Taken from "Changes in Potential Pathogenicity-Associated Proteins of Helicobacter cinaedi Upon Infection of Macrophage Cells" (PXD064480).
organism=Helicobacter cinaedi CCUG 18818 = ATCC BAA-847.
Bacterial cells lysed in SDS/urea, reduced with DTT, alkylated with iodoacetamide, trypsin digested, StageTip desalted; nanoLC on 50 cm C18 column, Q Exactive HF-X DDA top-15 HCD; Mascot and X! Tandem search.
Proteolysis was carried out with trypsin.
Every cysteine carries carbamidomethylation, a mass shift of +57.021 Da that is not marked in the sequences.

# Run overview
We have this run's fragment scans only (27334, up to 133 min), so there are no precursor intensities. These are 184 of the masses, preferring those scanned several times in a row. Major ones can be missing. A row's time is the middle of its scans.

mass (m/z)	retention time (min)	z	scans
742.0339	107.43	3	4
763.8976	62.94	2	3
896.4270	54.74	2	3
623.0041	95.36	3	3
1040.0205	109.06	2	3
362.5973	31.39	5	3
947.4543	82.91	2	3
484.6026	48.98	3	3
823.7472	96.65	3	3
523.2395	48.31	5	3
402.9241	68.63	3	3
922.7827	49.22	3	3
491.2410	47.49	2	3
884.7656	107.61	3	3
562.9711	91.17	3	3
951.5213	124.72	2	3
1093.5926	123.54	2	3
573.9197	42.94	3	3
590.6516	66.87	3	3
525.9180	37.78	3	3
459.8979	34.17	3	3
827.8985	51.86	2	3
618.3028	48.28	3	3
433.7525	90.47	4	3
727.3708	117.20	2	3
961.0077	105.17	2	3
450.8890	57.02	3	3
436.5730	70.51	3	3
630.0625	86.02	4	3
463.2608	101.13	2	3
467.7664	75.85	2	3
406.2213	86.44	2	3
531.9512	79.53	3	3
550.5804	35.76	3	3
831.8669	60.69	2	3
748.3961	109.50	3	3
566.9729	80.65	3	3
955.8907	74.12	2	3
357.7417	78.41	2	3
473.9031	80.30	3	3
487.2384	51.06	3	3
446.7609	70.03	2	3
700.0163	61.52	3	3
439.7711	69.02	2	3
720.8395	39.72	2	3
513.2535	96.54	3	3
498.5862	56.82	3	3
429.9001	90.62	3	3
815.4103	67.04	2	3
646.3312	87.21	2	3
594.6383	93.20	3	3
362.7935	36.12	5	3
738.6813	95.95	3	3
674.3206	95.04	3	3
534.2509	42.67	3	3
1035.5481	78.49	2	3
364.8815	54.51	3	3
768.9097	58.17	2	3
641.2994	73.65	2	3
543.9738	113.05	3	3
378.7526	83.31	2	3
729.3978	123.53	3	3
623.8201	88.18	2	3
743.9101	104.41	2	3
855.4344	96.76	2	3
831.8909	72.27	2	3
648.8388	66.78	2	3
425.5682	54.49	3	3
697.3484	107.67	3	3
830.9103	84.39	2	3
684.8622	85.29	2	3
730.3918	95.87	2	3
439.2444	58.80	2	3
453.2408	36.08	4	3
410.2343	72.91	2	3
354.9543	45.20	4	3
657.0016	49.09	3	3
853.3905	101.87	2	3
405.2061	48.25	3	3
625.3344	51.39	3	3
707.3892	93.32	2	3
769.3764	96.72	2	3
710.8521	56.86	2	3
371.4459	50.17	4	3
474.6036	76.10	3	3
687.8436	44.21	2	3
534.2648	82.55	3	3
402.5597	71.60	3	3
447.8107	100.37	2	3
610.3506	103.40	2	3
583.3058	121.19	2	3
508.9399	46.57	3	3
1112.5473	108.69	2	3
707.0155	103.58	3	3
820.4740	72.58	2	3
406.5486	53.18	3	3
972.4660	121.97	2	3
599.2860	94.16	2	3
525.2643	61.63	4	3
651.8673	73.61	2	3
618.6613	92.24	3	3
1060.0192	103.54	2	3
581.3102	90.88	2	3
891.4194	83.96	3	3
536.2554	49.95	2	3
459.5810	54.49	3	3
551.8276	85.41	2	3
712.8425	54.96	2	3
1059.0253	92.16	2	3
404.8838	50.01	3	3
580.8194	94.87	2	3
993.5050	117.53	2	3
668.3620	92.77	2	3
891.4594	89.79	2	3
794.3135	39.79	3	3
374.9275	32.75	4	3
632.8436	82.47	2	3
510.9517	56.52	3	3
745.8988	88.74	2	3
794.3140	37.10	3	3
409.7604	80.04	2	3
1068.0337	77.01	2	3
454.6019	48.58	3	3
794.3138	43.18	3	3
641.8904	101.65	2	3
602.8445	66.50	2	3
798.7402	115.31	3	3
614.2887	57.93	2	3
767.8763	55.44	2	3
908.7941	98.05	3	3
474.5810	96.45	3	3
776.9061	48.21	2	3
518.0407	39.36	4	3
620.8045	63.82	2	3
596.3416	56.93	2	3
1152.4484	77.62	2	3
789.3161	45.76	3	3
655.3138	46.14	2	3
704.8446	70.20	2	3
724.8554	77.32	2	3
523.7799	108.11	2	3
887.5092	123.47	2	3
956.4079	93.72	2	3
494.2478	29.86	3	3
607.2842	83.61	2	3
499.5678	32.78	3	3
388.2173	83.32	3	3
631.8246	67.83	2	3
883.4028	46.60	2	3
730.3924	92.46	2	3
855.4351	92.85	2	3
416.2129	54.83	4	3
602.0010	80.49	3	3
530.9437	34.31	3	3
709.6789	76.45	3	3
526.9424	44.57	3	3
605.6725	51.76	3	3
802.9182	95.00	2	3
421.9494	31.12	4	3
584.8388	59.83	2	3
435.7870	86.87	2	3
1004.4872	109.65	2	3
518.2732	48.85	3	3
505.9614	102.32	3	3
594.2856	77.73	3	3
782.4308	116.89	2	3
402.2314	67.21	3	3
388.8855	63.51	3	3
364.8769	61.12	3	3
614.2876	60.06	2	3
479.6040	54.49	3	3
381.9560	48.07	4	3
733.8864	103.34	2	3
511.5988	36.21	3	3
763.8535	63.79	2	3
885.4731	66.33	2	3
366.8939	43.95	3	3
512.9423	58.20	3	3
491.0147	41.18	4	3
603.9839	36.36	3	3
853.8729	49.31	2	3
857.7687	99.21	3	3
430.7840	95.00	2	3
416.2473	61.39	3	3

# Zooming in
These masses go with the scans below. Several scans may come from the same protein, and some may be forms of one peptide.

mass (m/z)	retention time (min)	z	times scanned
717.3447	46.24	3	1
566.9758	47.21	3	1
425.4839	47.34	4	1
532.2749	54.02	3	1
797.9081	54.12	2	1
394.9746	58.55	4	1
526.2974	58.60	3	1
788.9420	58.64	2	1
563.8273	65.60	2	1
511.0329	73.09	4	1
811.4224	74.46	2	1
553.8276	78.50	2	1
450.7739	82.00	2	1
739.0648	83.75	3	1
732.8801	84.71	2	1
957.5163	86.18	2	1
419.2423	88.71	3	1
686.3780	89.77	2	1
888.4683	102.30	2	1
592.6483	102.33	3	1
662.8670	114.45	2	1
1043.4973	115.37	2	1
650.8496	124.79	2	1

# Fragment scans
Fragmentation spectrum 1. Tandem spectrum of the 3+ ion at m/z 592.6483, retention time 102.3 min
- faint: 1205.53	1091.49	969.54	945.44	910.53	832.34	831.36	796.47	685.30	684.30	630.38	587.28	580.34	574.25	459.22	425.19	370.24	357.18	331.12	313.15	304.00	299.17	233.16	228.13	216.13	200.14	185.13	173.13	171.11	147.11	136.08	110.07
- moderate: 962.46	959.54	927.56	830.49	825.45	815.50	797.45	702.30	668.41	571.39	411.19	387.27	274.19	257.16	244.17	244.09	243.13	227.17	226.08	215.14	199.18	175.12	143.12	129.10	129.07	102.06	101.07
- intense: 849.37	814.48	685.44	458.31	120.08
Top candidate: GADSKQDFLENLAIVR
Confidence: 0.99
From: anthranilate synthase (trpE_2, A0AAI8MLN8)
Ion assignments: 175.12 [y1 +R] | 274.19 [y2 +V] | 387.27 [y3 +I] | 458.31 [y4 +A] | 571.39 [y5 +L] | 685.44 [y6 +N] | 814.48 [y7 +E] | 927.56 [y8 +L] | 129.07 [b2 +GA] | 244.09 [b3 +D] | 331.12 [b4 +S] | 459.22 [b5 +K] | 587.28 [b6 +Q] | 702.30 [b7 +D] | 849.37 [b8 +F] | 425.19 [b8^2+] | 962.46 [b9 +L] | 1205.53 [b11 +EN] | 257.16 [y2-NH3] | 370.24 [y3-NH3] | 668.41 [y6-NH3] | 796.47 [y7-H2O] | 797.45 [y7-NH3] | 910.53 [y8-NH3] | 226.08 [b3-H2O] | 831.36 [b8-H2O] | 832.34 [b8-NH3] | 945.44 [b9-NH3] | 101.07 [a2] | 185.13 [int. LA] | 200.14 [int. NL-CO] | 215.14 [int. LE-CO] | 216.13 [int. SK] | 228.13 [int. NL] | 243.13 [int. LE] | 299.17 [int. NLA] | 357.18 [int. LEN] | 102.06 [imm E] | 120.08 [imm F]

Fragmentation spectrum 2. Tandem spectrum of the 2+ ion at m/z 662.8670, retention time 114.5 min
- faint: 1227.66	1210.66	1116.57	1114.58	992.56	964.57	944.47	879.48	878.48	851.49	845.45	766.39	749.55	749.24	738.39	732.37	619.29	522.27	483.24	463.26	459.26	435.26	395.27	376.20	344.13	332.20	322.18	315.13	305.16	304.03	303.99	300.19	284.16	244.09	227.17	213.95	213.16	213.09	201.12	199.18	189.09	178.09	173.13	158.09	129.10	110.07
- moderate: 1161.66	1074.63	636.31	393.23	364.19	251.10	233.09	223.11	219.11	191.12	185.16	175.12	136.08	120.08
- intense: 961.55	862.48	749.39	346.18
Top candidate: YSLVILNEAFR
Confidence: 0.99
From: anthranilate synthase (trpE_2, A0AAI8MLN8)
Ion assignments: 175.12 [y1 +R] | 322.18 [y2 +F] | 393.23 [y3 +A] | 522.27 [y4 +E] | 636.31 [y5 +N] | 749.39 [y6 +L] | 862.48 [y7 +I] | 961.55 [y8 +V] | 1074.63 [y9 +L] | 1161.66 [y10 +S] | 251.10 [b2 +YS] | 364.19 [b3 +L] | 463.26 [b4 +V] | 158.09 [y1-NH3] | 305.16 [y2-NH3] | 376.20 [y3-NH3] | 619.29 [y5-NH3] | 732.37 [y6-NH3] | 845.45 [y7-NH3] | 233.09 [b2-H2O] | 346.18 [b3-H2O] | 223.11 [a2] | 435.26 [a4] | 173.13 [int. SL-CO] | 185.16 [int. LV-CO] | 191.12 [int. AF-CO] | 199.18 [int. IL-CO] | 201.12 [int. SL] | 213.16 [int. LV] | 219.11 [int. AF] | 227.17 [int. IL] | 244.09 [int. NE] | 300.19 [int. SLV] | 315.13 [int. NEA] | 120.08 [imm F] | 136.08 [imm Y]

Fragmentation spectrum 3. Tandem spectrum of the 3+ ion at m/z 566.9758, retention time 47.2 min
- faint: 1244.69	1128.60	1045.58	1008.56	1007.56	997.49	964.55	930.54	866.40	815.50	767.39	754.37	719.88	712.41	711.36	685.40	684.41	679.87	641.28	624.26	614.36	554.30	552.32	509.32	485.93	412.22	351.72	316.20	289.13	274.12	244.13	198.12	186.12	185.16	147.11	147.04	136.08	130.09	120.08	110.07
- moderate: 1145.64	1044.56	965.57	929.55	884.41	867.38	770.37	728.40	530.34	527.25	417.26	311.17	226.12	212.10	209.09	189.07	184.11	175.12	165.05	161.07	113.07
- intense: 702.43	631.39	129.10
Top candidate: DKPNVTDNIATINKR
Confidence: 0.95
From: Peptidase C51 domain-containing protein (HCBAA847_1530, A0AAI8QHF7)
Ion assignments: 175.12 [y1 +R] | 417.26 [y3 +NK] | 530.34 [y4 +I] | 631.39 [y5 +T] | 316.20 [y5^2+] | 702.43 [y6 +A] | 351.72 [y6^2+] | 815.50 [y7 +I] | 929.55 [y8 +N] | 1145.64 [y10 +TD] | 1244.69 [y11 +V] | 679.87 [y12^2+ +N] | 728.40 [y13^2+ +P] | 485.93 [y13^3+] | 244.13 [b2 +DK] | 554.30 [b5 +PNV] | 770.37 [b7 +TD] | 884.41 [b8 +N] | 997.49 [b9 +I] | 614.36 [y5-NH3] | 684.41 [y6-H2O] | 685.40 [y6-NH3] | 1128.60 [y10-NH3] | 719.88 [y13-NH3^2+] | 226.12 [b2-H2O] | 866.40 [b8-H2O] | 867.38 [b8-NH3] | 184.11 [int. PN-CO] | 212.10 [int. PN] | 311.17 [int. PNV] | 412.22 [int. PNVT] | 527.25 [int. PNVTD]

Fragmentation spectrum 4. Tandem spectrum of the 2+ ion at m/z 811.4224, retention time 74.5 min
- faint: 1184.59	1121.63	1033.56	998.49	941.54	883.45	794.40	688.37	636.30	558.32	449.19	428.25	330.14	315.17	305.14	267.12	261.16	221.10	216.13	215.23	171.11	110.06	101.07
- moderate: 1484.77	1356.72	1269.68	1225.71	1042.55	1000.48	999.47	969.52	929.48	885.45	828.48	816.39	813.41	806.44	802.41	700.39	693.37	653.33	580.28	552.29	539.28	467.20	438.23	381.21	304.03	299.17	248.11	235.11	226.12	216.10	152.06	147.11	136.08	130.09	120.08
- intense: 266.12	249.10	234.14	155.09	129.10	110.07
Top candidate: HQSNILLYNTGFSK
Confidence: 0.99
From: Peptidase C51 domain-containing protein (HCBAA847_1530, A0AAI8QHF7)
Ion assignments: 147.11 [y1 +K] | 234.14 [y2 +S] | 381.21 [y3 +F] | 438.23 [y4 +G] | 539.28 [y5 +T] | 653.33 [y6 +N] | 816.39 [y7 +Y] | 929.48 [y8 +L] | 1042.55 [y9 +L] | 1269.68 [y11 +NI] | 1356.72 [y12 +S] | 1484.77 [y13 +Q] | 266.12 [b2 +HQ] | 467.20 [b4 +SN] | 580.28 [b5 +I] | 693.37 [b6 +L] | 969.52 [b8 +LY] | 1184.59 [b10 +NT] | 129.10 [y1-H2O] | 130.09 [y1-NH3] | 216.13 [y2-H2O] | 636.30 [y6-NH3] | 248.11 [b2-H2O] | 249.10 [b2-NH3] | 449.19 [b4-H2O] | 552.29 [a5] | 802.41 [p-H2O^2+] | 216.10 [int. QS] | 235.11 [int. FS] | 315.17 [int. SNI] | 330.14 [int. QSN] | 428.25 [int. SNIL] | 101.07 [imm Q] | 110.07 [imm H] | 120.08 [imm F] | 136.08 [imm Y]
Probably co-isolated: VAQVGQVLKPIEVDK/2 at m/z 811.98, with 171.11 [b2] | 299.17 [b3] | 700.39 [y6] | 828.48 [y7] | 1225.71 [y11]

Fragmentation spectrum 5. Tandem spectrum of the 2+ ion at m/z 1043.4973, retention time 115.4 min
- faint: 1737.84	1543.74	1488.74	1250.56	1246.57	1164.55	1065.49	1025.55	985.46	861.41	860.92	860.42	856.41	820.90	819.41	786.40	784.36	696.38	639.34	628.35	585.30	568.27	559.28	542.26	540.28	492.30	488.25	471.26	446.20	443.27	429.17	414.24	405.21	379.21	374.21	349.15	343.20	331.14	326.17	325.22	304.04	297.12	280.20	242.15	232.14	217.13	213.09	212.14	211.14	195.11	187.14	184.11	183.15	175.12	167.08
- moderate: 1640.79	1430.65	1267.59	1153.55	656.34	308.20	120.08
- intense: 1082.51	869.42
Top candidate: FSNPPLYNAPECGFIFGR
Confidence: 0.99
From: anthranilate synthase (trpE_2, A0AAI8MLN8)
Ion assignments: 175.12 [y1 +R] | 232.14 [y2 +G] | 379.21 [y3 +F] | 492.30 [y4 +I] | 696.38 [y6 +GF] | 856.41 [y7 +C] | 985.46 [y8 +E] | 1082.51 [y9 +P] | 1153.55 [y10 +A] | 1267.59 [y11 +N] | 1430.65 [y12 +Y] | 1543.74 [y13 +L] | 1640.79 [y14 +P] | 820.90 [y14^2+] | 1737.84 [y15 +P] | 869.42 [y15^2+] | 349.15 [b3 +FSN] | 446.20 [b4 +P] | 656.34 [b6 +PL] | 819.41 [b7 +Y] | 1065.49 [y9-NH3] | 568.27 [y10-H2O^2+] | 1250.56 [y11-NH3] | 860.42 [y15-H2O^2+] | 860.92 [y15-NH3^2+] | 331.14 [b3-H2O] | 429.17 [b4-NH3] | 628.35 [a6] | 183.15 [int. PL-CO] | 195.11 [int. PP] | 211.14 [int. PL] | 308.20 [int. PPL] | 374.21 [int. PLY] | 471.26 [int. PPLY] | 488.25 [int. PLYN] | 559.28 [int. PLYNA] | 585.30 [int. PPLYN] | 120.08 [imm F]

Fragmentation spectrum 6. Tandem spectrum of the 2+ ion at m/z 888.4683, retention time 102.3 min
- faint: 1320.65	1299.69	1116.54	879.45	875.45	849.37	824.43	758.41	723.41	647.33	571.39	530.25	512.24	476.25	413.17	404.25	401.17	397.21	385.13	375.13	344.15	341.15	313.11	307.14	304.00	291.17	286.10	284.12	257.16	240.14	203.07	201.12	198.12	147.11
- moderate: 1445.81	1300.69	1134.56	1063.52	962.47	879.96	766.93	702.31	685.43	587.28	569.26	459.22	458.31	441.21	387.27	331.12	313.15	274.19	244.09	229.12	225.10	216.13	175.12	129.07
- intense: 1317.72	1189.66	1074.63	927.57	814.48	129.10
Same neutral mass as scan 1, at another charge and at about the same time. Shared peaks include scan 1's y1, y2, y3, y4, y5, y6, y7 and y8.
Top candidate: GADSKQDFLENLAIVR
Confidence: 0.99
From: anthranilate synthase (trpE_2, A0AAI8MLN8)
Ion assignments: 175.12 [y1 +R] | 274.19 [y2 +V] | 387.27 [y3 +I] | 458.31 [y4 +A] | 571.39 [y5 +L] | 685.43 [y6 +N] | 814.48 [y7 +E] | 927.57 [y8 +L] | 1074.63 [y9 +F] | 1189.66 [y10 +D] | 1317.72 [y11 +Q] | 1445.81 [y12 +K] | 723.41 [y12^2+] | 766.93 [y13^2+ +S] | 824.43 [y14^2+ +D] | 129.07 [b2 +GA] | 244.09 [b3 +D] | 331.12 [b4 +S] | 459.22 [b5 +K] | 587.28 [b6 +Q] | 702.31 [b7 +D] | 849.37 [b8 +F] | 962.47 [b9 +L] | 257.16 [y2-NH3] | 1299.69 [y11-H2O] | 1300.69 [y11-NH3] | 758.41 [y13-NH3^2+] | 313.11 [b4-H2O] | 441.21 [b5-H2O] | 569.26 [b6-H2O] | 879.45 [p-H2O^2+] | 879.96 [p-NH3^2+] | 198.12 [int. SK-H2O] | 203.07 [int. DS] | 216.13 [int. SK]
Probably co-isolated: IDIDSVATSDINEIGSK/2 at m/z 888.95, with 147.11 [y1] | 229.12 [b2] | 291.17 [y3] | 404.25 [y4] | 647.33 [y6] | 875.45 [y8] | 1063.52 [y10] | 1134.56 [y11]

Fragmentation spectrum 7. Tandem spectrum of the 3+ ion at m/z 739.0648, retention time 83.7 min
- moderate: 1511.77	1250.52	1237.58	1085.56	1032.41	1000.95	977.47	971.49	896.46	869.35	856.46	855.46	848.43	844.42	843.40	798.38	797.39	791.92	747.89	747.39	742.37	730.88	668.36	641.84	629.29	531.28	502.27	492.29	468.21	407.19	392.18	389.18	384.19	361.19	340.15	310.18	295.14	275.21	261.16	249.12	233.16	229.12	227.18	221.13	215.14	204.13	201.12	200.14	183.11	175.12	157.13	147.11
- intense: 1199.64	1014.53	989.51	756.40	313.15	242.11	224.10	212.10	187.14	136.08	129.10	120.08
Top candidate: GTTFIIAPNTPIPTHYTDKK
Confidence: 0.90
From: Peptidase C51 domain-containing protein (HCBAA847_1530, A0AAI8QHF7)
Ion assignments: 147.11 [y1 +K] | 275.21 [y2 +K] | 989.51 [y8] | 1199.64 [y10 +PI] | 756.40 [y13^2+ +PNT] | 791.92 [y14^2+ +A] | 407.19 [b4] | 129.10 [y1-H2O] | 971.49 [y8-H2O] | 1085.56 [y9-NH3] | 641.84 [y11-H2O^2+] | 747.39 [y13-H2O^2+] | 747.89 [y13-NH3^2+] | 242.11 [b3-H2O] | 389.18 [b4-H2O] | 502.27 [b5-H2O] | 295.14 [int. PNT-H2O] | 313.15 [int. PNT] | 384.19 [int. APNT] | 120.08 [imm F] | 136.08 [imm Y]

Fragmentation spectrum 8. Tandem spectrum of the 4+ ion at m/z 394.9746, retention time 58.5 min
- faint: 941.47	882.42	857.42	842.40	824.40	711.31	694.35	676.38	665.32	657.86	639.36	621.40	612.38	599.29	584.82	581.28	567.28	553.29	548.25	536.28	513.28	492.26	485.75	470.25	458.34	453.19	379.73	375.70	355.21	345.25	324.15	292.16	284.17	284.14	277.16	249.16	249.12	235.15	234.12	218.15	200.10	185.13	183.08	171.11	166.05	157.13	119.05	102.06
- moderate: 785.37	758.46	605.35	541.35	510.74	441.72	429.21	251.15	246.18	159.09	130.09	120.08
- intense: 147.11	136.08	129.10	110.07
Top candidate: VYKEEGIHYLVVK
Confidence: 0.99
From: anthranilate synthase (trpE_2, A0AAI8MLN8)
Ion assignments: 147.11 [y1 +K] | 246.18 [y2 +V] | 345.25 [y3 +V] | 458.34 [y4 +L] | 621.40 [y5 +Y] | 758.46 [y6 +H] | 379.73 [y6^2+] | 129.10 [y1-H2O] | 130.09 [y1-NH3] | 584.82 [y10-H2O^2+] | 235.15 [a2] | 513.28 [int. HYLV] | 102.06 [imm E] | 110.07 [imm H] | 136.08 [imm Y]

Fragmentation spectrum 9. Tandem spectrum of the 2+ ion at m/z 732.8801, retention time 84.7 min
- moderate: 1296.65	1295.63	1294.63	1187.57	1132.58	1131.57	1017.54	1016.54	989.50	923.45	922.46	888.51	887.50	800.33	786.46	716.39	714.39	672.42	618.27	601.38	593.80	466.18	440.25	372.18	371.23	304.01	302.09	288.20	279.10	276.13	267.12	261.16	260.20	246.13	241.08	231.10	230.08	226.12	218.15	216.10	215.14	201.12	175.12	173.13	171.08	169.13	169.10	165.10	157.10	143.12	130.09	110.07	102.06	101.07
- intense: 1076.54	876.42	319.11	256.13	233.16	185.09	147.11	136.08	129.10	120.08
Top candidate: IFQSLCDNVQIK
Confidence: 0.99
From: Peptidase C51 domain-containing protein (HCBAA847_1530, A0AAI8QHF7)
Ion assignments: 147.11 [y1 +K] | 260.20 [y2 +I] | 716.39 [y6] | 876.42 [y7 +C] | 989.50 [y8 +L] | 1076.54 [y9 +S] | 261.16 [b2 +IF] | 129.10 [y1-H2O] | 130.09 [y1-NH3] | 371.23 [y3-NH3] | 593.80 [y10-H2O^2+] | 233.16 [a2] | 101.07 [imm Q] | 120.08 [imm F]

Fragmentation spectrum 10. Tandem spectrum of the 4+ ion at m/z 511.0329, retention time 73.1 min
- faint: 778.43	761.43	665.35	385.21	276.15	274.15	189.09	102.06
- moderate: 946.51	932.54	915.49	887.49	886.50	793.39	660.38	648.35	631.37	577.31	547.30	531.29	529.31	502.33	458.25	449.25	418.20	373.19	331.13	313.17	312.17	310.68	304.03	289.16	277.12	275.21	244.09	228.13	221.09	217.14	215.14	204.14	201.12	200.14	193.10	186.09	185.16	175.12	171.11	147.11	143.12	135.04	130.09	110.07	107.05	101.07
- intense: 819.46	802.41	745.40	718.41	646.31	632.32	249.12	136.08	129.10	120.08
Top candidate: TPLHQALQGYLTSENIKK
Confidence: 0.99
From: anthranilate synthase (trpE_2, A0AAI8MLN8)
Ion assignments: 147.11 [y1 +K] | 275.21 [y2 +K] | 502.33 [y4 +NI] | 631.37 [y5 +E] | 718.41 [y6 +S] | 819.46 [y7 +T] | 932.54 [y8 +L] | 449.25 [b4] | 577.31 [b5 +Q] | 289.16 [b5^2+] | 648.35 [b6 +A] | 761.43 [b7 +L] | 946.51 [b9 +QG] | 129.10 [y1-H2O] | 130.09 [y1-NH3] | 632.32 [y11-NH3^2+] | 171.11 [a2] | 547.30 [int. PLHQA] | 660.38 [int. PLHQAL] | 101.07 [imm Q] | 102.06 [imm E] | 110.07 [imm H] | 136.08 [imm Y]

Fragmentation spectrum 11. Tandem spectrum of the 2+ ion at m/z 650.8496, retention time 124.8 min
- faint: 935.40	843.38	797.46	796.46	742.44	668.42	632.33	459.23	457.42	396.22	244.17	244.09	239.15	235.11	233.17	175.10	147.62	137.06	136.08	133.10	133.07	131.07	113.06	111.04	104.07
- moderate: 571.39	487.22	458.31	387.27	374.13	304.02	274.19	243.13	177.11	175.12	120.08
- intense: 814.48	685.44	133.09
Against scan 6, this peptide measures about 475.24 Da lighter. The peaks in common include scan 6's y1, y2, y3, y4, y5, y6 and y7. Moved by the same mass: scan 6's b8 to 374.13 (b3 here).
Top candidate: [Gln->pyro-Glu]-QDFLENLAIVR
Confidence: 0.99
From: anthranilate synthase (trpE_2, A0AAI8MLN8)
Ion assignments: 175.12 [y1 +R] | 274.19 [y2 +V] | 387.27 [y3 +I] | 458.31 [y4 +A] | 571.39 [y5 +L] | 685.44 [y6 +N] | 814.48 [y7 +E] | 374.13 [b3 +[Gln->pyro-Glu]-QDF] | 487.22 [b4 +L] | 843.38 [b7 +ENL] | 796.46 [y7-H2O] | 797.46 [y7-NH3] | 243.13 [int. LE] | 244.09 [int. EN] | 120.08 [imm F]

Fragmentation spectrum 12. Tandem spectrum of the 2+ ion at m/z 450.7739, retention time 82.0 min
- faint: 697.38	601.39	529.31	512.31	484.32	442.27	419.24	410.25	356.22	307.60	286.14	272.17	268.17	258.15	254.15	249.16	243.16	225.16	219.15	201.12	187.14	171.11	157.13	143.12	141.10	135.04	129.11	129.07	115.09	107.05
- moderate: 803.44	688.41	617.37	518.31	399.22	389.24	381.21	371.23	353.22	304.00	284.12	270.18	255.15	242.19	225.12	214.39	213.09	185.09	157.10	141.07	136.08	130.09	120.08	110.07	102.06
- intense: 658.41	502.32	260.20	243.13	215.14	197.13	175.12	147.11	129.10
Top candidate: ELGVLEIK
Confidence: 0.99
From: Peptidase C51 domain-containing protein (HCBAA847_1530, A0AAI8QHF7)
Ion assignments: 147.11 [y1 +K] | 260.20 [y2 +I] | 389.24 [y3 +E] | 502.32 [y4 +L] | 601.39 [y5 +V] | 658.41 [y6 +G] | 243.13 [b2 +EL] | 399.22 [b4 +GV] | 512.31 [b5 +L] | 129.10 [y1-H2O] | 130.09 [y1-NH3] | 242.19 [y2-H2O] | 371.23 [y3-H2O] | 484.32 [y4-H2O] | 225.12 [b2-H2O] | 381.21 [b4-H2O] | 102.06 [a1] | 215.14 [a2] | 143.12 [int. LG-CO] | 157.10 [int. GV] | 171.11 [int. LG] | 270.18 [int. LGV] | 356.22 [int. LEI]

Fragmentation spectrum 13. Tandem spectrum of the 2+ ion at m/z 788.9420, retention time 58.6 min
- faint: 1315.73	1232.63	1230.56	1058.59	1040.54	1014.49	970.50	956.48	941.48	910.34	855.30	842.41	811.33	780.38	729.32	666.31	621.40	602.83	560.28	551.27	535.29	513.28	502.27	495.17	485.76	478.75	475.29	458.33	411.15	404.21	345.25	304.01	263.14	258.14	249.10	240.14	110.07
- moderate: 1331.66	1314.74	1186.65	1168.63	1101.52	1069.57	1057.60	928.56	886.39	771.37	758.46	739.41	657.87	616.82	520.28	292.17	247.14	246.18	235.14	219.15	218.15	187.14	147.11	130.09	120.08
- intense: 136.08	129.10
The same neutral mass as scan 8, in a different charge state and at about the same time. Recurring here: scan 8's y1, y2, y3, y4, y5 and y6.
Top candidate: VYKEEGIHYLVVK
Confidence: 0.99
From: anthranilate synthase (trpE_2, A0AAI8MLN8)
Ion assignments: 147.11 [y1 +K] | 246.18 [y2 +V] | 345.25 [y3 +V] | 458.33 [y4 +L] | 621.40 [y5 +Y] | 758.46 [y6 +H] | 928.56 [y8 +GI] | 1057.60 [y9 +E] | 1186.65 [y10 +E] | 1314.74 [y11 +K] | 657.87 [y11^2+] | 739.41 [y12^2+ +Y] | 263.14 [b2 +VY] | 520.28 [b4 +KE] | 956.48 [b8] | 478.75 [b8^2+] | 560.28 [b9^2+ +Y] | 1232.63 [b10 +L] | 616.82 [b10^2+] | 129.10 [y1-H2O] | 130.09 [y1-NH3] | 1168.63 [y10-H2O] | 502.27 [b4-H2O] | 551.27 [b9-H2O^2+] | 235.14 [a2] | 240.14 [int. KE-H2O] | 258.14 [int. KE] | 292.17 [int. YK] | 475.29 [int. YLVV] | 513.28 [int. HYLV] | 110.07 [imm H] | 136.08 [imm Y]

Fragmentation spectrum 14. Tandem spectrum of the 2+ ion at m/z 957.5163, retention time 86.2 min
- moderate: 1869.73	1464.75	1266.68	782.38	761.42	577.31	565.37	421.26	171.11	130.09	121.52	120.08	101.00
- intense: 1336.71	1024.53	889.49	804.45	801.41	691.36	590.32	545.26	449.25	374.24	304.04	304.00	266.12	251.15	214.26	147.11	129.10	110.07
Top candidate: TPLHQALQGYLTSENIK picked at isotope +1
Confidence: 0.99
From: anthranilate synthase (trpE_2, A0AAI8MLN8)
Ion assignments: 147.11 [y1 +K] | 374.24 [y3 +NI] | 590.32 [y5 +SE] | 691.36 [y6 +T] | 804.45 [y7 +L] | 1024.53 [y9 +GY] | 1336.71 [y12 +ALQ] | 1464.75 [y13 +Q] | 801.41 [y14^2+ +H] | 449.25 [b4] | 577.31 [b5 +Q] | 761.42 [b7 +AL] | 889.49 [b8 +Q] | 129.10 [y1-H2O] | 130.09 [y1-NH3] | 171.11 [a2] | 421.26 [a4] | 251.15 [int. LH] | 266.12 [int. HQ] | 110.07 [imm H]

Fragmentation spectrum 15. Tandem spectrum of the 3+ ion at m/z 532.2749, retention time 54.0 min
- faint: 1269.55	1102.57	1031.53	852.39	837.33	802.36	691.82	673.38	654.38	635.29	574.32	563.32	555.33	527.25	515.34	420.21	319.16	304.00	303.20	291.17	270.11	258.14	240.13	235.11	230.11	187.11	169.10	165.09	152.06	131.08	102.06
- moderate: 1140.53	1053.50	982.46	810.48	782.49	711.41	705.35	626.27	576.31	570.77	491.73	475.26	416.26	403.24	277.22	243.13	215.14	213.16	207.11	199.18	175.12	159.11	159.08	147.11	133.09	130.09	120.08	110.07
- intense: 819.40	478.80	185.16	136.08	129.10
Top candidate: VLLESAYNETGKDR
Confidence: 0.99
From: anthranilate synthase (trpE_2, A0AAI8MLN8)
Ion assignments: 175.12 [y1 +R] | 475.26 [y4 +GKD] | 576.31 [y5 +T] | 705.35 [y6 +E] | 819.40 [y7 +N] | 982.46 [y8 +Y] | 491.73 [y8^2+] | 1053.50 [y9 +A] | 527.25 [y9^2+] | 1140.53 [y10 +S] | 570.77 [y10^2+] | 635.29 [y11^2+ +E] | 213.16 [b2 +VL] | 802.36 [y7-NH3] | 185.16 [a2] | 131.08 [int. SA-CO] | 159.08 [int. SA] | 207.11 [int. AY-CO] | 215.14 [int. LE-CO] | 235.11 [int. AY] | 243.13 [int. LE] | 102.06 [imm E] | 136.08 [imm Y]

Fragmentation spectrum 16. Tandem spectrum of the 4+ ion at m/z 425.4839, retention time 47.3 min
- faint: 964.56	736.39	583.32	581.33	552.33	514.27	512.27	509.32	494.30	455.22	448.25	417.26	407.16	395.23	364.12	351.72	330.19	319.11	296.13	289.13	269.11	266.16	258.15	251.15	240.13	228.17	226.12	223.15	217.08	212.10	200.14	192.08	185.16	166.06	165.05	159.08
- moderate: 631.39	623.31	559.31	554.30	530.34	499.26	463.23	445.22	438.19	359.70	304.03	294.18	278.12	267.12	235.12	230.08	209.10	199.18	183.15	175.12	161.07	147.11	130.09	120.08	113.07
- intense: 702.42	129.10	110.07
The same neutral mass as scan 3, in a different charge state and at about the same time. Shared peaks include scan 3's b5, y1, y3, y4, y5, y6 and y6^2+.
Top candidate: DKPNVTDNIATINKR
Confidence: 0.99
From: Peptidase C51 domain-containing protein (HCBAA847_1530, A0AAI8QHF7)
Ion assignments: 175.12 [y1 +R] | 417.26 [y3 +NK] | 530.34 [y4 +I] | 631.39 [y5 +T] | 702.42 [y6 +A] | 351.72 [y6^2+] | 455.22 [b4] | 554.30 [b5 +V] | 499.26 [b9^2+] | 514.27 [y9-NH3^2+] | 226.12 [b2-H2O] | 438.19 [b4-NH3]

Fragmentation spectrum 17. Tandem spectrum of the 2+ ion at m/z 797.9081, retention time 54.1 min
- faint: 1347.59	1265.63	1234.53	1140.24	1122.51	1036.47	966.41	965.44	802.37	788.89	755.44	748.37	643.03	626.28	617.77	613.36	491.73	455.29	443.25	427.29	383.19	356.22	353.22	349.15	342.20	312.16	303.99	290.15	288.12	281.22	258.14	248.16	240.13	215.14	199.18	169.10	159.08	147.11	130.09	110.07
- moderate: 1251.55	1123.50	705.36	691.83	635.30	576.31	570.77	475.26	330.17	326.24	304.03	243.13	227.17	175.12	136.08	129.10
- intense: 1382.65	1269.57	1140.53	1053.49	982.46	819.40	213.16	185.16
The same neutral mass as scan 15, at another charge and at about the same time. The peaks in common include scan 15's y5, y6, y7, y8, y8^2+, y9, y10 and y10^2+.
Top candidate: VLLESAYNETGKDR
Confidence: 0.99
From: anthranilate synthase (trpE_2, A0AAI8MLN8)
Ion assignments: 175.12 [y1 +R] | 290.15 [y2 +D] | 475.26 [y4 +GK] | 576.31 [y5 +T] | 705.36 [y6 +E] | 819.40 [y7 +N] | 982.46 [y8 +Y] | 491.73 [y8^2+] | 1053.49 [y9 +A] | 1140.53 [y10 +S] | 570.77 [y10^2+] | 1269.57 [y11 +E] | 1382.65 [y12 +L] | 691.83 [y12^2+] | 748.37 [y13^2+ +L] | 213.16 [b2 +VL] | 326.24 [b3 +L] | 455.29 [b4 +E] | 613.36 [b6 +SA] | 802.37 [y7-NH3] | 965.44 [y8-NH3] | 1036.47 [y9-NH3] | 1122.51 [y10-H2O] | 1123.50 [y10-NH3] | 1251.55 [y11-H2O] | 626.28 [y11-H2O^2+] | 185.16 [a2] | 427.29 [a4] | 159.08 [int. SA] | 199.18 [int. LL-CO] | 215.14 [int. LE-CO] | 227.17 [int. LL] | 243.13 [int. LE] | 288.12 [int. ESA] | 312.16 [int. LES-H2O] | 330.17 [int. LES] | 356.22 [int. LLE] | 443.25 [int. LLES] | 136.08 [imm Y]

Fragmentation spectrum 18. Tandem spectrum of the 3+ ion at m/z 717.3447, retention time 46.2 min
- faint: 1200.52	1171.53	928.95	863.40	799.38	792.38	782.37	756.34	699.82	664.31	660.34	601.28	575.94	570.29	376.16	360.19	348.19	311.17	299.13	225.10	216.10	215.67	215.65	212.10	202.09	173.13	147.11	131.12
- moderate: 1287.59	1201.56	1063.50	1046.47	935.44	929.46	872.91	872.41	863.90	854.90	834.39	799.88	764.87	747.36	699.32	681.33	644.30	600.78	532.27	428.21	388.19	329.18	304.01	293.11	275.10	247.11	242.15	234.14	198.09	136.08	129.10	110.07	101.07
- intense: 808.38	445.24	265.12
Top candidate: EYLQSLQSHQTSSQSPNSK picked at isotope +1
Confidence: 0.99
From: Peptidase C51 domain-containing protein (HCBAA847_1530, A0AAI8QHF7)
Ion assignments: 147.11 [y1 +K] | 234.14 [y2 +S] | 348.19 [y3 +N] | 445.24 [y4 +P] | 532.27 [y5 +S] | 660.34 [y6 +Q] | 747.36 [y7 +S] | 834.39 [y8 +S] | 935.44 [y9 +T] | 1063.50 [y10 +Q] | 600.78 [y11^2+ +H] | 1287.59 [y12 +S] | 644.30 [y12^2+] | 764.87 [y14^2+ +LQ] | 808.38 [y15^2+ +S] | 872.41 [y16^2+ +Q] | 928.95 [y17^2+ +L] | 293.11 [b2 +EY] | 129.10 [y1-H2O] | 428.21 [y4-NH3] | 1046.47 [y10-NH3] | 699.32 [y13-H2O^2+] | 699.82 [y13-NH3^2+] | 756.34 [y14-NH3^2+] | 799.38 [y15-H2O^2+] | 799.88 [y15-NH3^2+] | 863.40 [y16-H2O^2+] | 863.90 [y16-NH3^2+] | 275.10 [b2-H2O] | 388.19 [b3-H2O] | 265.12 [a2] | 198.09 [int. QS-H2O] | 212.10 [int. PN] | 216.10 [int. QS] | 225.10 [int. SH] | 242.15 [int. LQ] | 299.13 [int. SPN] | 311.17 [int. LQS-H2O] | 329.18 [int. LQS] | 101.07 [imm Q] | 110.07 [imm H] | 136.08 [imm Y] | 872.91 [y16^2+ isotope] | 929.46 [y17^2+ isotope]

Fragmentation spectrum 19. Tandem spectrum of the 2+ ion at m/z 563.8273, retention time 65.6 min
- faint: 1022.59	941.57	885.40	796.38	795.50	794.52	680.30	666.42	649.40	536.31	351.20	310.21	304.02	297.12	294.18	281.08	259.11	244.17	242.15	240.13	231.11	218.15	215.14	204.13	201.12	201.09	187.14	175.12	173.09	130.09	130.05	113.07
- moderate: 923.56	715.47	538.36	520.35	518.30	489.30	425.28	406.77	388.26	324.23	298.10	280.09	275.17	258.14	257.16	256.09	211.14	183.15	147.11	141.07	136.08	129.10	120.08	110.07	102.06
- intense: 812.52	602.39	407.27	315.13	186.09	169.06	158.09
Top candidate: NAEPILTIQK
Confidence: 0.99
From: Peptidase C51 domain-containing protein (HCBAA847_1530, A0AAI8QHF7)
Ion assignments: 147.11 [y1 +K] | 275.17 [y2 +Q] | 388.26 [y3 +I] | 489.30 [y4 +T] | 602.39 [y5 +L] | 715.47 [y6 +I] | 812.52 [y7 +P] | 406.77 [y7^2+] | 941.57 [y8 +E] | 186.09 [b2 +NA] | 315.13 [b3 +E] | 129.10 [y1-H2O] | 130.09 [y1-NH3] | 257.16 [y2-H2O] | 258.14 [y2-NH3] | 794.52 [y7-H2O] | 795.50 [y7-NH3] | 923.56 [y8-H2O] | 169.06 [b2-NH3] | 297.12 [b3-H2O] | 298.10 [b3-NH3] | 158.09 [a2] | 173.09 [int. AE-CO] | 183.15 [int. PI-CO] | 187.14 [int. LT-CO] | 201.09 [int. AE] | 211.14 [int. PI] | 215.14 [int. LT] | 242.15 [int. IQ] | 324.23 [int. PIL] | 425.28 [int. PILT] | 538.36 [int. PILTI] | 666.42 [int. PILTIQ] | 102.06 [imm E]

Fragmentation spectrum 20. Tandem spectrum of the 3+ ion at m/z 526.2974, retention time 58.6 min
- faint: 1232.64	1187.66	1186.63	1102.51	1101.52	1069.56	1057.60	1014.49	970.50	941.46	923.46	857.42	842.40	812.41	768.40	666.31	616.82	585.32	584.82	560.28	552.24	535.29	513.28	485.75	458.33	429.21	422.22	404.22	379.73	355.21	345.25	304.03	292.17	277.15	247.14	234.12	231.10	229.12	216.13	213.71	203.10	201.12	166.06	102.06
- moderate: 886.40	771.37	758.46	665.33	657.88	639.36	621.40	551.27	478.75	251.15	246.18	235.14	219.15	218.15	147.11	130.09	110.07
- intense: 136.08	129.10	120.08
The same neutral mass as scan 13, at another charge and at about the same time. Shared peaks include that scan's y2, y3, y4, y5, y6, y9, y10 and y11^2+.
Top candidate: VYKEEGIHYLVVK
Confidence: 0.99
From: anthranilate synthase (trpE_2, A0AAI8MLN8)
Ion assignments: 147.11 [y1 +K] | 246.18 [y2 +V] | 345.25 [y3 +V] | 458.33 [y4 +L] | 621.40 [y5 +Y] | 758.46 [y6 +H] | 379.73 [y6^2+] | 1057.60 [y9 +EGI] | 1186.63 [y10 +E] | 657.88 [y11^2+ +K] | 478.75 [b8^2+] | 560.28 [b9^2+ +Y] | 1232.64 [b10 +L] | 616.82 [b10^2+] | 129.10 [y1-H2O] | 130.09 [y1-NH3] | 584.82 [y10-H2O^2+] | 1101.52 [b9-H2O] | 1102.51 [b9-NH3] | 551.27 [b9-H2O^2+] | 235.14 [a2] | 251.15 [int. IH] | 277.15 [int. YL] | 292.17 [int. YK] | 513.28 [int. HYLV] | 102.06 [imm E] | 110.07 [imm H] | 136.08 [imm Y]

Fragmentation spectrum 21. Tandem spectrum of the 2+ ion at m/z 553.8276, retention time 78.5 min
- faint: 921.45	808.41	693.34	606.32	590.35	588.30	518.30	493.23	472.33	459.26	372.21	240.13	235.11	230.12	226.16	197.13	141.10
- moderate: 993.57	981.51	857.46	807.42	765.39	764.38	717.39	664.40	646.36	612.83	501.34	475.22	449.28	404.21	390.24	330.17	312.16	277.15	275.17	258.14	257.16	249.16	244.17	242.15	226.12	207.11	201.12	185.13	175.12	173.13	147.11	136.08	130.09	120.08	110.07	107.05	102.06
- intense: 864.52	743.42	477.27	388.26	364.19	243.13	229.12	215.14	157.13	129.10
Top candidate: IESIYIIQK
Confidence: 0.99
From: Peptidase C51 domain-containing protein (HCBAA847_1530, A0AAI8QHF7)
Ion assignments: 147.11 [y1 +K] | 275.17 [y2 +Q] | 388.26 [y3 +I] | 501.34 [y4 +I] | 664.40 [y5 +Y] | 864.52 [y7 +SI] | 993.57 [y8 +E] | 243.13 [b2 +IE] | 330.17 [b3 +S] | 606.32 [b5 +IY] | 129.10 [y1-H2O] | 130.09 [y1-NH3] | 257.16 [y2-H2O] | 258.14 [y2-NH3] | 312.16 [b3-H2O] | 588.30 [b5-H2O] | 215.14 [a2] | 364.19 [int. SIY] | 390.24 [int. IYI] | 477.27 [int. SIYI] | 493.23 [int. ESIY] | 102.06 [imm E] | 136.08 [imm Y]

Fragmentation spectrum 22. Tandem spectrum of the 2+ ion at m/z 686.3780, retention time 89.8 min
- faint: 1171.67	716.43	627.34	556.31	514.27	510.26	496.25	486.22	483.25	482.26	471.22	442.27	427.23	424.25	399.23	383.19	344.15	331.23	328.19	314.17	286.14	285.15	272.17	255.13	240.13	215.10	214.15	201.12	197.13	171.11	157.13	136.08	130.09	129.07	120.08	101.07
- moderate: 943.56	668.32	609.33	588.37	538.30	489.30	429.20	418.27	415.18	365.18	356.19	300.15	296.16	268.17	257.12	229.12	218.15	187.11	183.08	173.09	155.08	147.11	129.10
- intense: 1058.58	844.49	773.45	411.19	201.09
Top candidate: EAIDVAGQVASIAK
Confidence: 0.99
From: anthranilate synthase (trpE_2, A0AAI8MLN8)
Ion assignments: 147.11 [y1 +K] | 218.15 [y2 +A] | 331.23 [y3 +I] | 418.27 [y4 +S] | 489.30 [y5 +A] | 588.37 [y6 +V] | 716.43 [y7 +Q] | 773.45 [y8 +G] | 844.49 [y9 +A] | 943.56 [y10 +V] | 1058.58 [y11 +D] | 1171.67 [y12 +I] | 201.09 [b2 +EA] | 314.17 [b3 +I] | 429.20 [b4 +D] | 129.10 [y1-H2O] | 130.09 [y1-NH3] | 201.12 [y2-NH3] | 183.08 [b2-H2O] | 296.16 [b3-H2O] | 411.19 [b4-H2O] | 510.26 [b5-H2O] | 173.09 [a2] | 129.07 [int. AG] | 171.11 [int. VA] | 187.11 [int. DV-CO] | 215.10 [int. DV] | 229.12 [int. ID] | 257.12 [int. AGQ] | 285.15 [int. GQV] | 286.14 [int. DVA] | 300.15 [int. AID] | 356.19 [int. VAGQ] | 101.07 [imm Q]

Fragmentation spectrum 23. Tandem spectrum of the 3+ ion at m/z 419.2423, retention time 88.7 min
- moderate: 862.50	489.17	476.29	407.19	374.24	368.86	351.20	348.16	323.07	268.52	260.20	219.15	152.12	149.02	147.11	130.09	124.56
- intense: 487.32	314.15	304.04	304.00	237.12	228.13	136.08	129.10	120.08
Top candidate: TYKDFILNLK picked at isotope +1
Confidence: 0.99
From: Peptidase C51 domain-containing protein (HCBAA847_1530, A0AAI8QHF7)
Ion assignments: 147.11 [y1 +K] | 260.20 [y2 +L] | 374.24 [y3 +N] | 487.32 [y4 +L] | 862.50 [y7 +DFI] | 129.10 [y1-H2O] | 130.09 [y1-NH3] | 237.12 [a2] | 228.13 [int. LN] | 407.19 [int. YKD] | 120.08 [imm F] | 136.08 [imm Y]

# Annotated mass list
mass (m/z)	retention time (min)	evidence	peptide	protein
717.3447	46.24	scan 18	EYLQSLQSHQTSSQSPNSK picked at isotope +1	Peptidase C51 domain-containing protein (A0AAI8QHF7)
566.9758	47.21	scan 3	DKPNVTDNIATINKR	Peptidase C51 domain-containing protein (A0AAI8QHF7)
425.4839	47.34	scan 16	DKPNVTDNIATINKR	Peptidase C51 domain-containing protein (A0AAI8QHF7)
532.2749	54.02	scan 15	VLLESAYNETGKDR	anthranilate synthase (A0AAI8MLN8)
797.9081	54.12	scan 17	VLLESAYNETGKDR	anthranilate synthase (A0AAI8MLN8)
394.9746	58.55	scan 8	VYKEEGIHYLVVK	anthranilate synthase (A0AAI8MLN8)
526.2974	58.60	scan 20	VYKEEGIHYLVVK	anthranilate synthase (A0AAI8MLN8)
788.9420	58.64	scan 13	VYKEEGIHYLVVK	anthranilate synthase (A0AAI8MLN8)
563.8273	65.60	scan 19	NAEPILTIQK	Peptidase C51 domain-containing protein (A0AAI8QHF7)
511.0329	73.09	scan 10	TPLHQALQGYLTSENIKK	anthranilate synthase (A0AAI8MLN8)
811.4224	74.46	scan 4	HQSNILLYNTGFSK	Peptidase C51 domain-containing protein (A0AAI8QHF7)
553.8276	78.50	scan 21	IESIYIIQK	Peptidase C51 domain-containing protein (A0AAI8QHF7)
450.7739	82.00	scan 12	ELGVLEIK	Peptidase C51 domain-containing protein (A0AAI8QHF7)
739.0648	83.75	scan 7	GTTFIIAPNTPIPTHYTDKK	Peptidase C51 domain-containing protein (A0AAI8QHF7)
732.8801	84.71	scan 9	IFQSLCDNVQIK	Peptidase C51 domain-containing protein (A0AAI8QHF7)
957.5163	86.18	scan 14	TPLHQALQGYLTSENIK picked at isotope +1	anthranilate synthase (A0AAI8MLN8)
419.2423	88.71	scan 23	TYKDFILNLK picked at isotope +1	Peptidase C51 domain-containing protein (A0AAI8QHF7)
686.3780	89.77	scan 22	EAIDVAGQVASIAK	anthranilate synthase (A0AAI8MLN8)
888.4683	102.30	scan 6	GADSKQDFLENLAIVR	anthranilate synthase (A0AAI8MLN8)
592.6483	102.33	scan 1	GADSKQDFLENLAIVR	anthranilate synthase (A0AAI8MLN8)
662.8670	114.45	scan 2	YSLVILNEAFR	anthranilate synthase (A0AAI8MLN8)
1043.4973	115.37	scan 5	FSNPPLYNAPECGFIFGR	anthranilate synthase (A0AAI8MLN8)
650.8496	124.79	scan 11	[Gln->pyro-Glu]-QDFLENLAIVR	anthranilate synthase (A0AAI8MLN8)

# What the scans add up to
- Scans 1, 2, 5, 6, 8, 10, 11, 13, 14, 15, 17, 20 and 22: 9 peptides of anthranilate synthase (trpE_2, A0AAI8MLN8). These scans cover residues 35-72, 76-93, 112-127, 166-183 and 207-220 of its 545 residues.
- Scans 3, 4, 7, 9, 12, 16, 18, 19, 21 and 23: 9 peptides of Peptidase C51 domain-containing protein (HCBAA847_1530, A0AAI8QHF7). These scans cover residues 148-159, 242-250, 253-267, 377-400, 684-702, 917-936, 946-955 and 990-997 of its 1137 residues.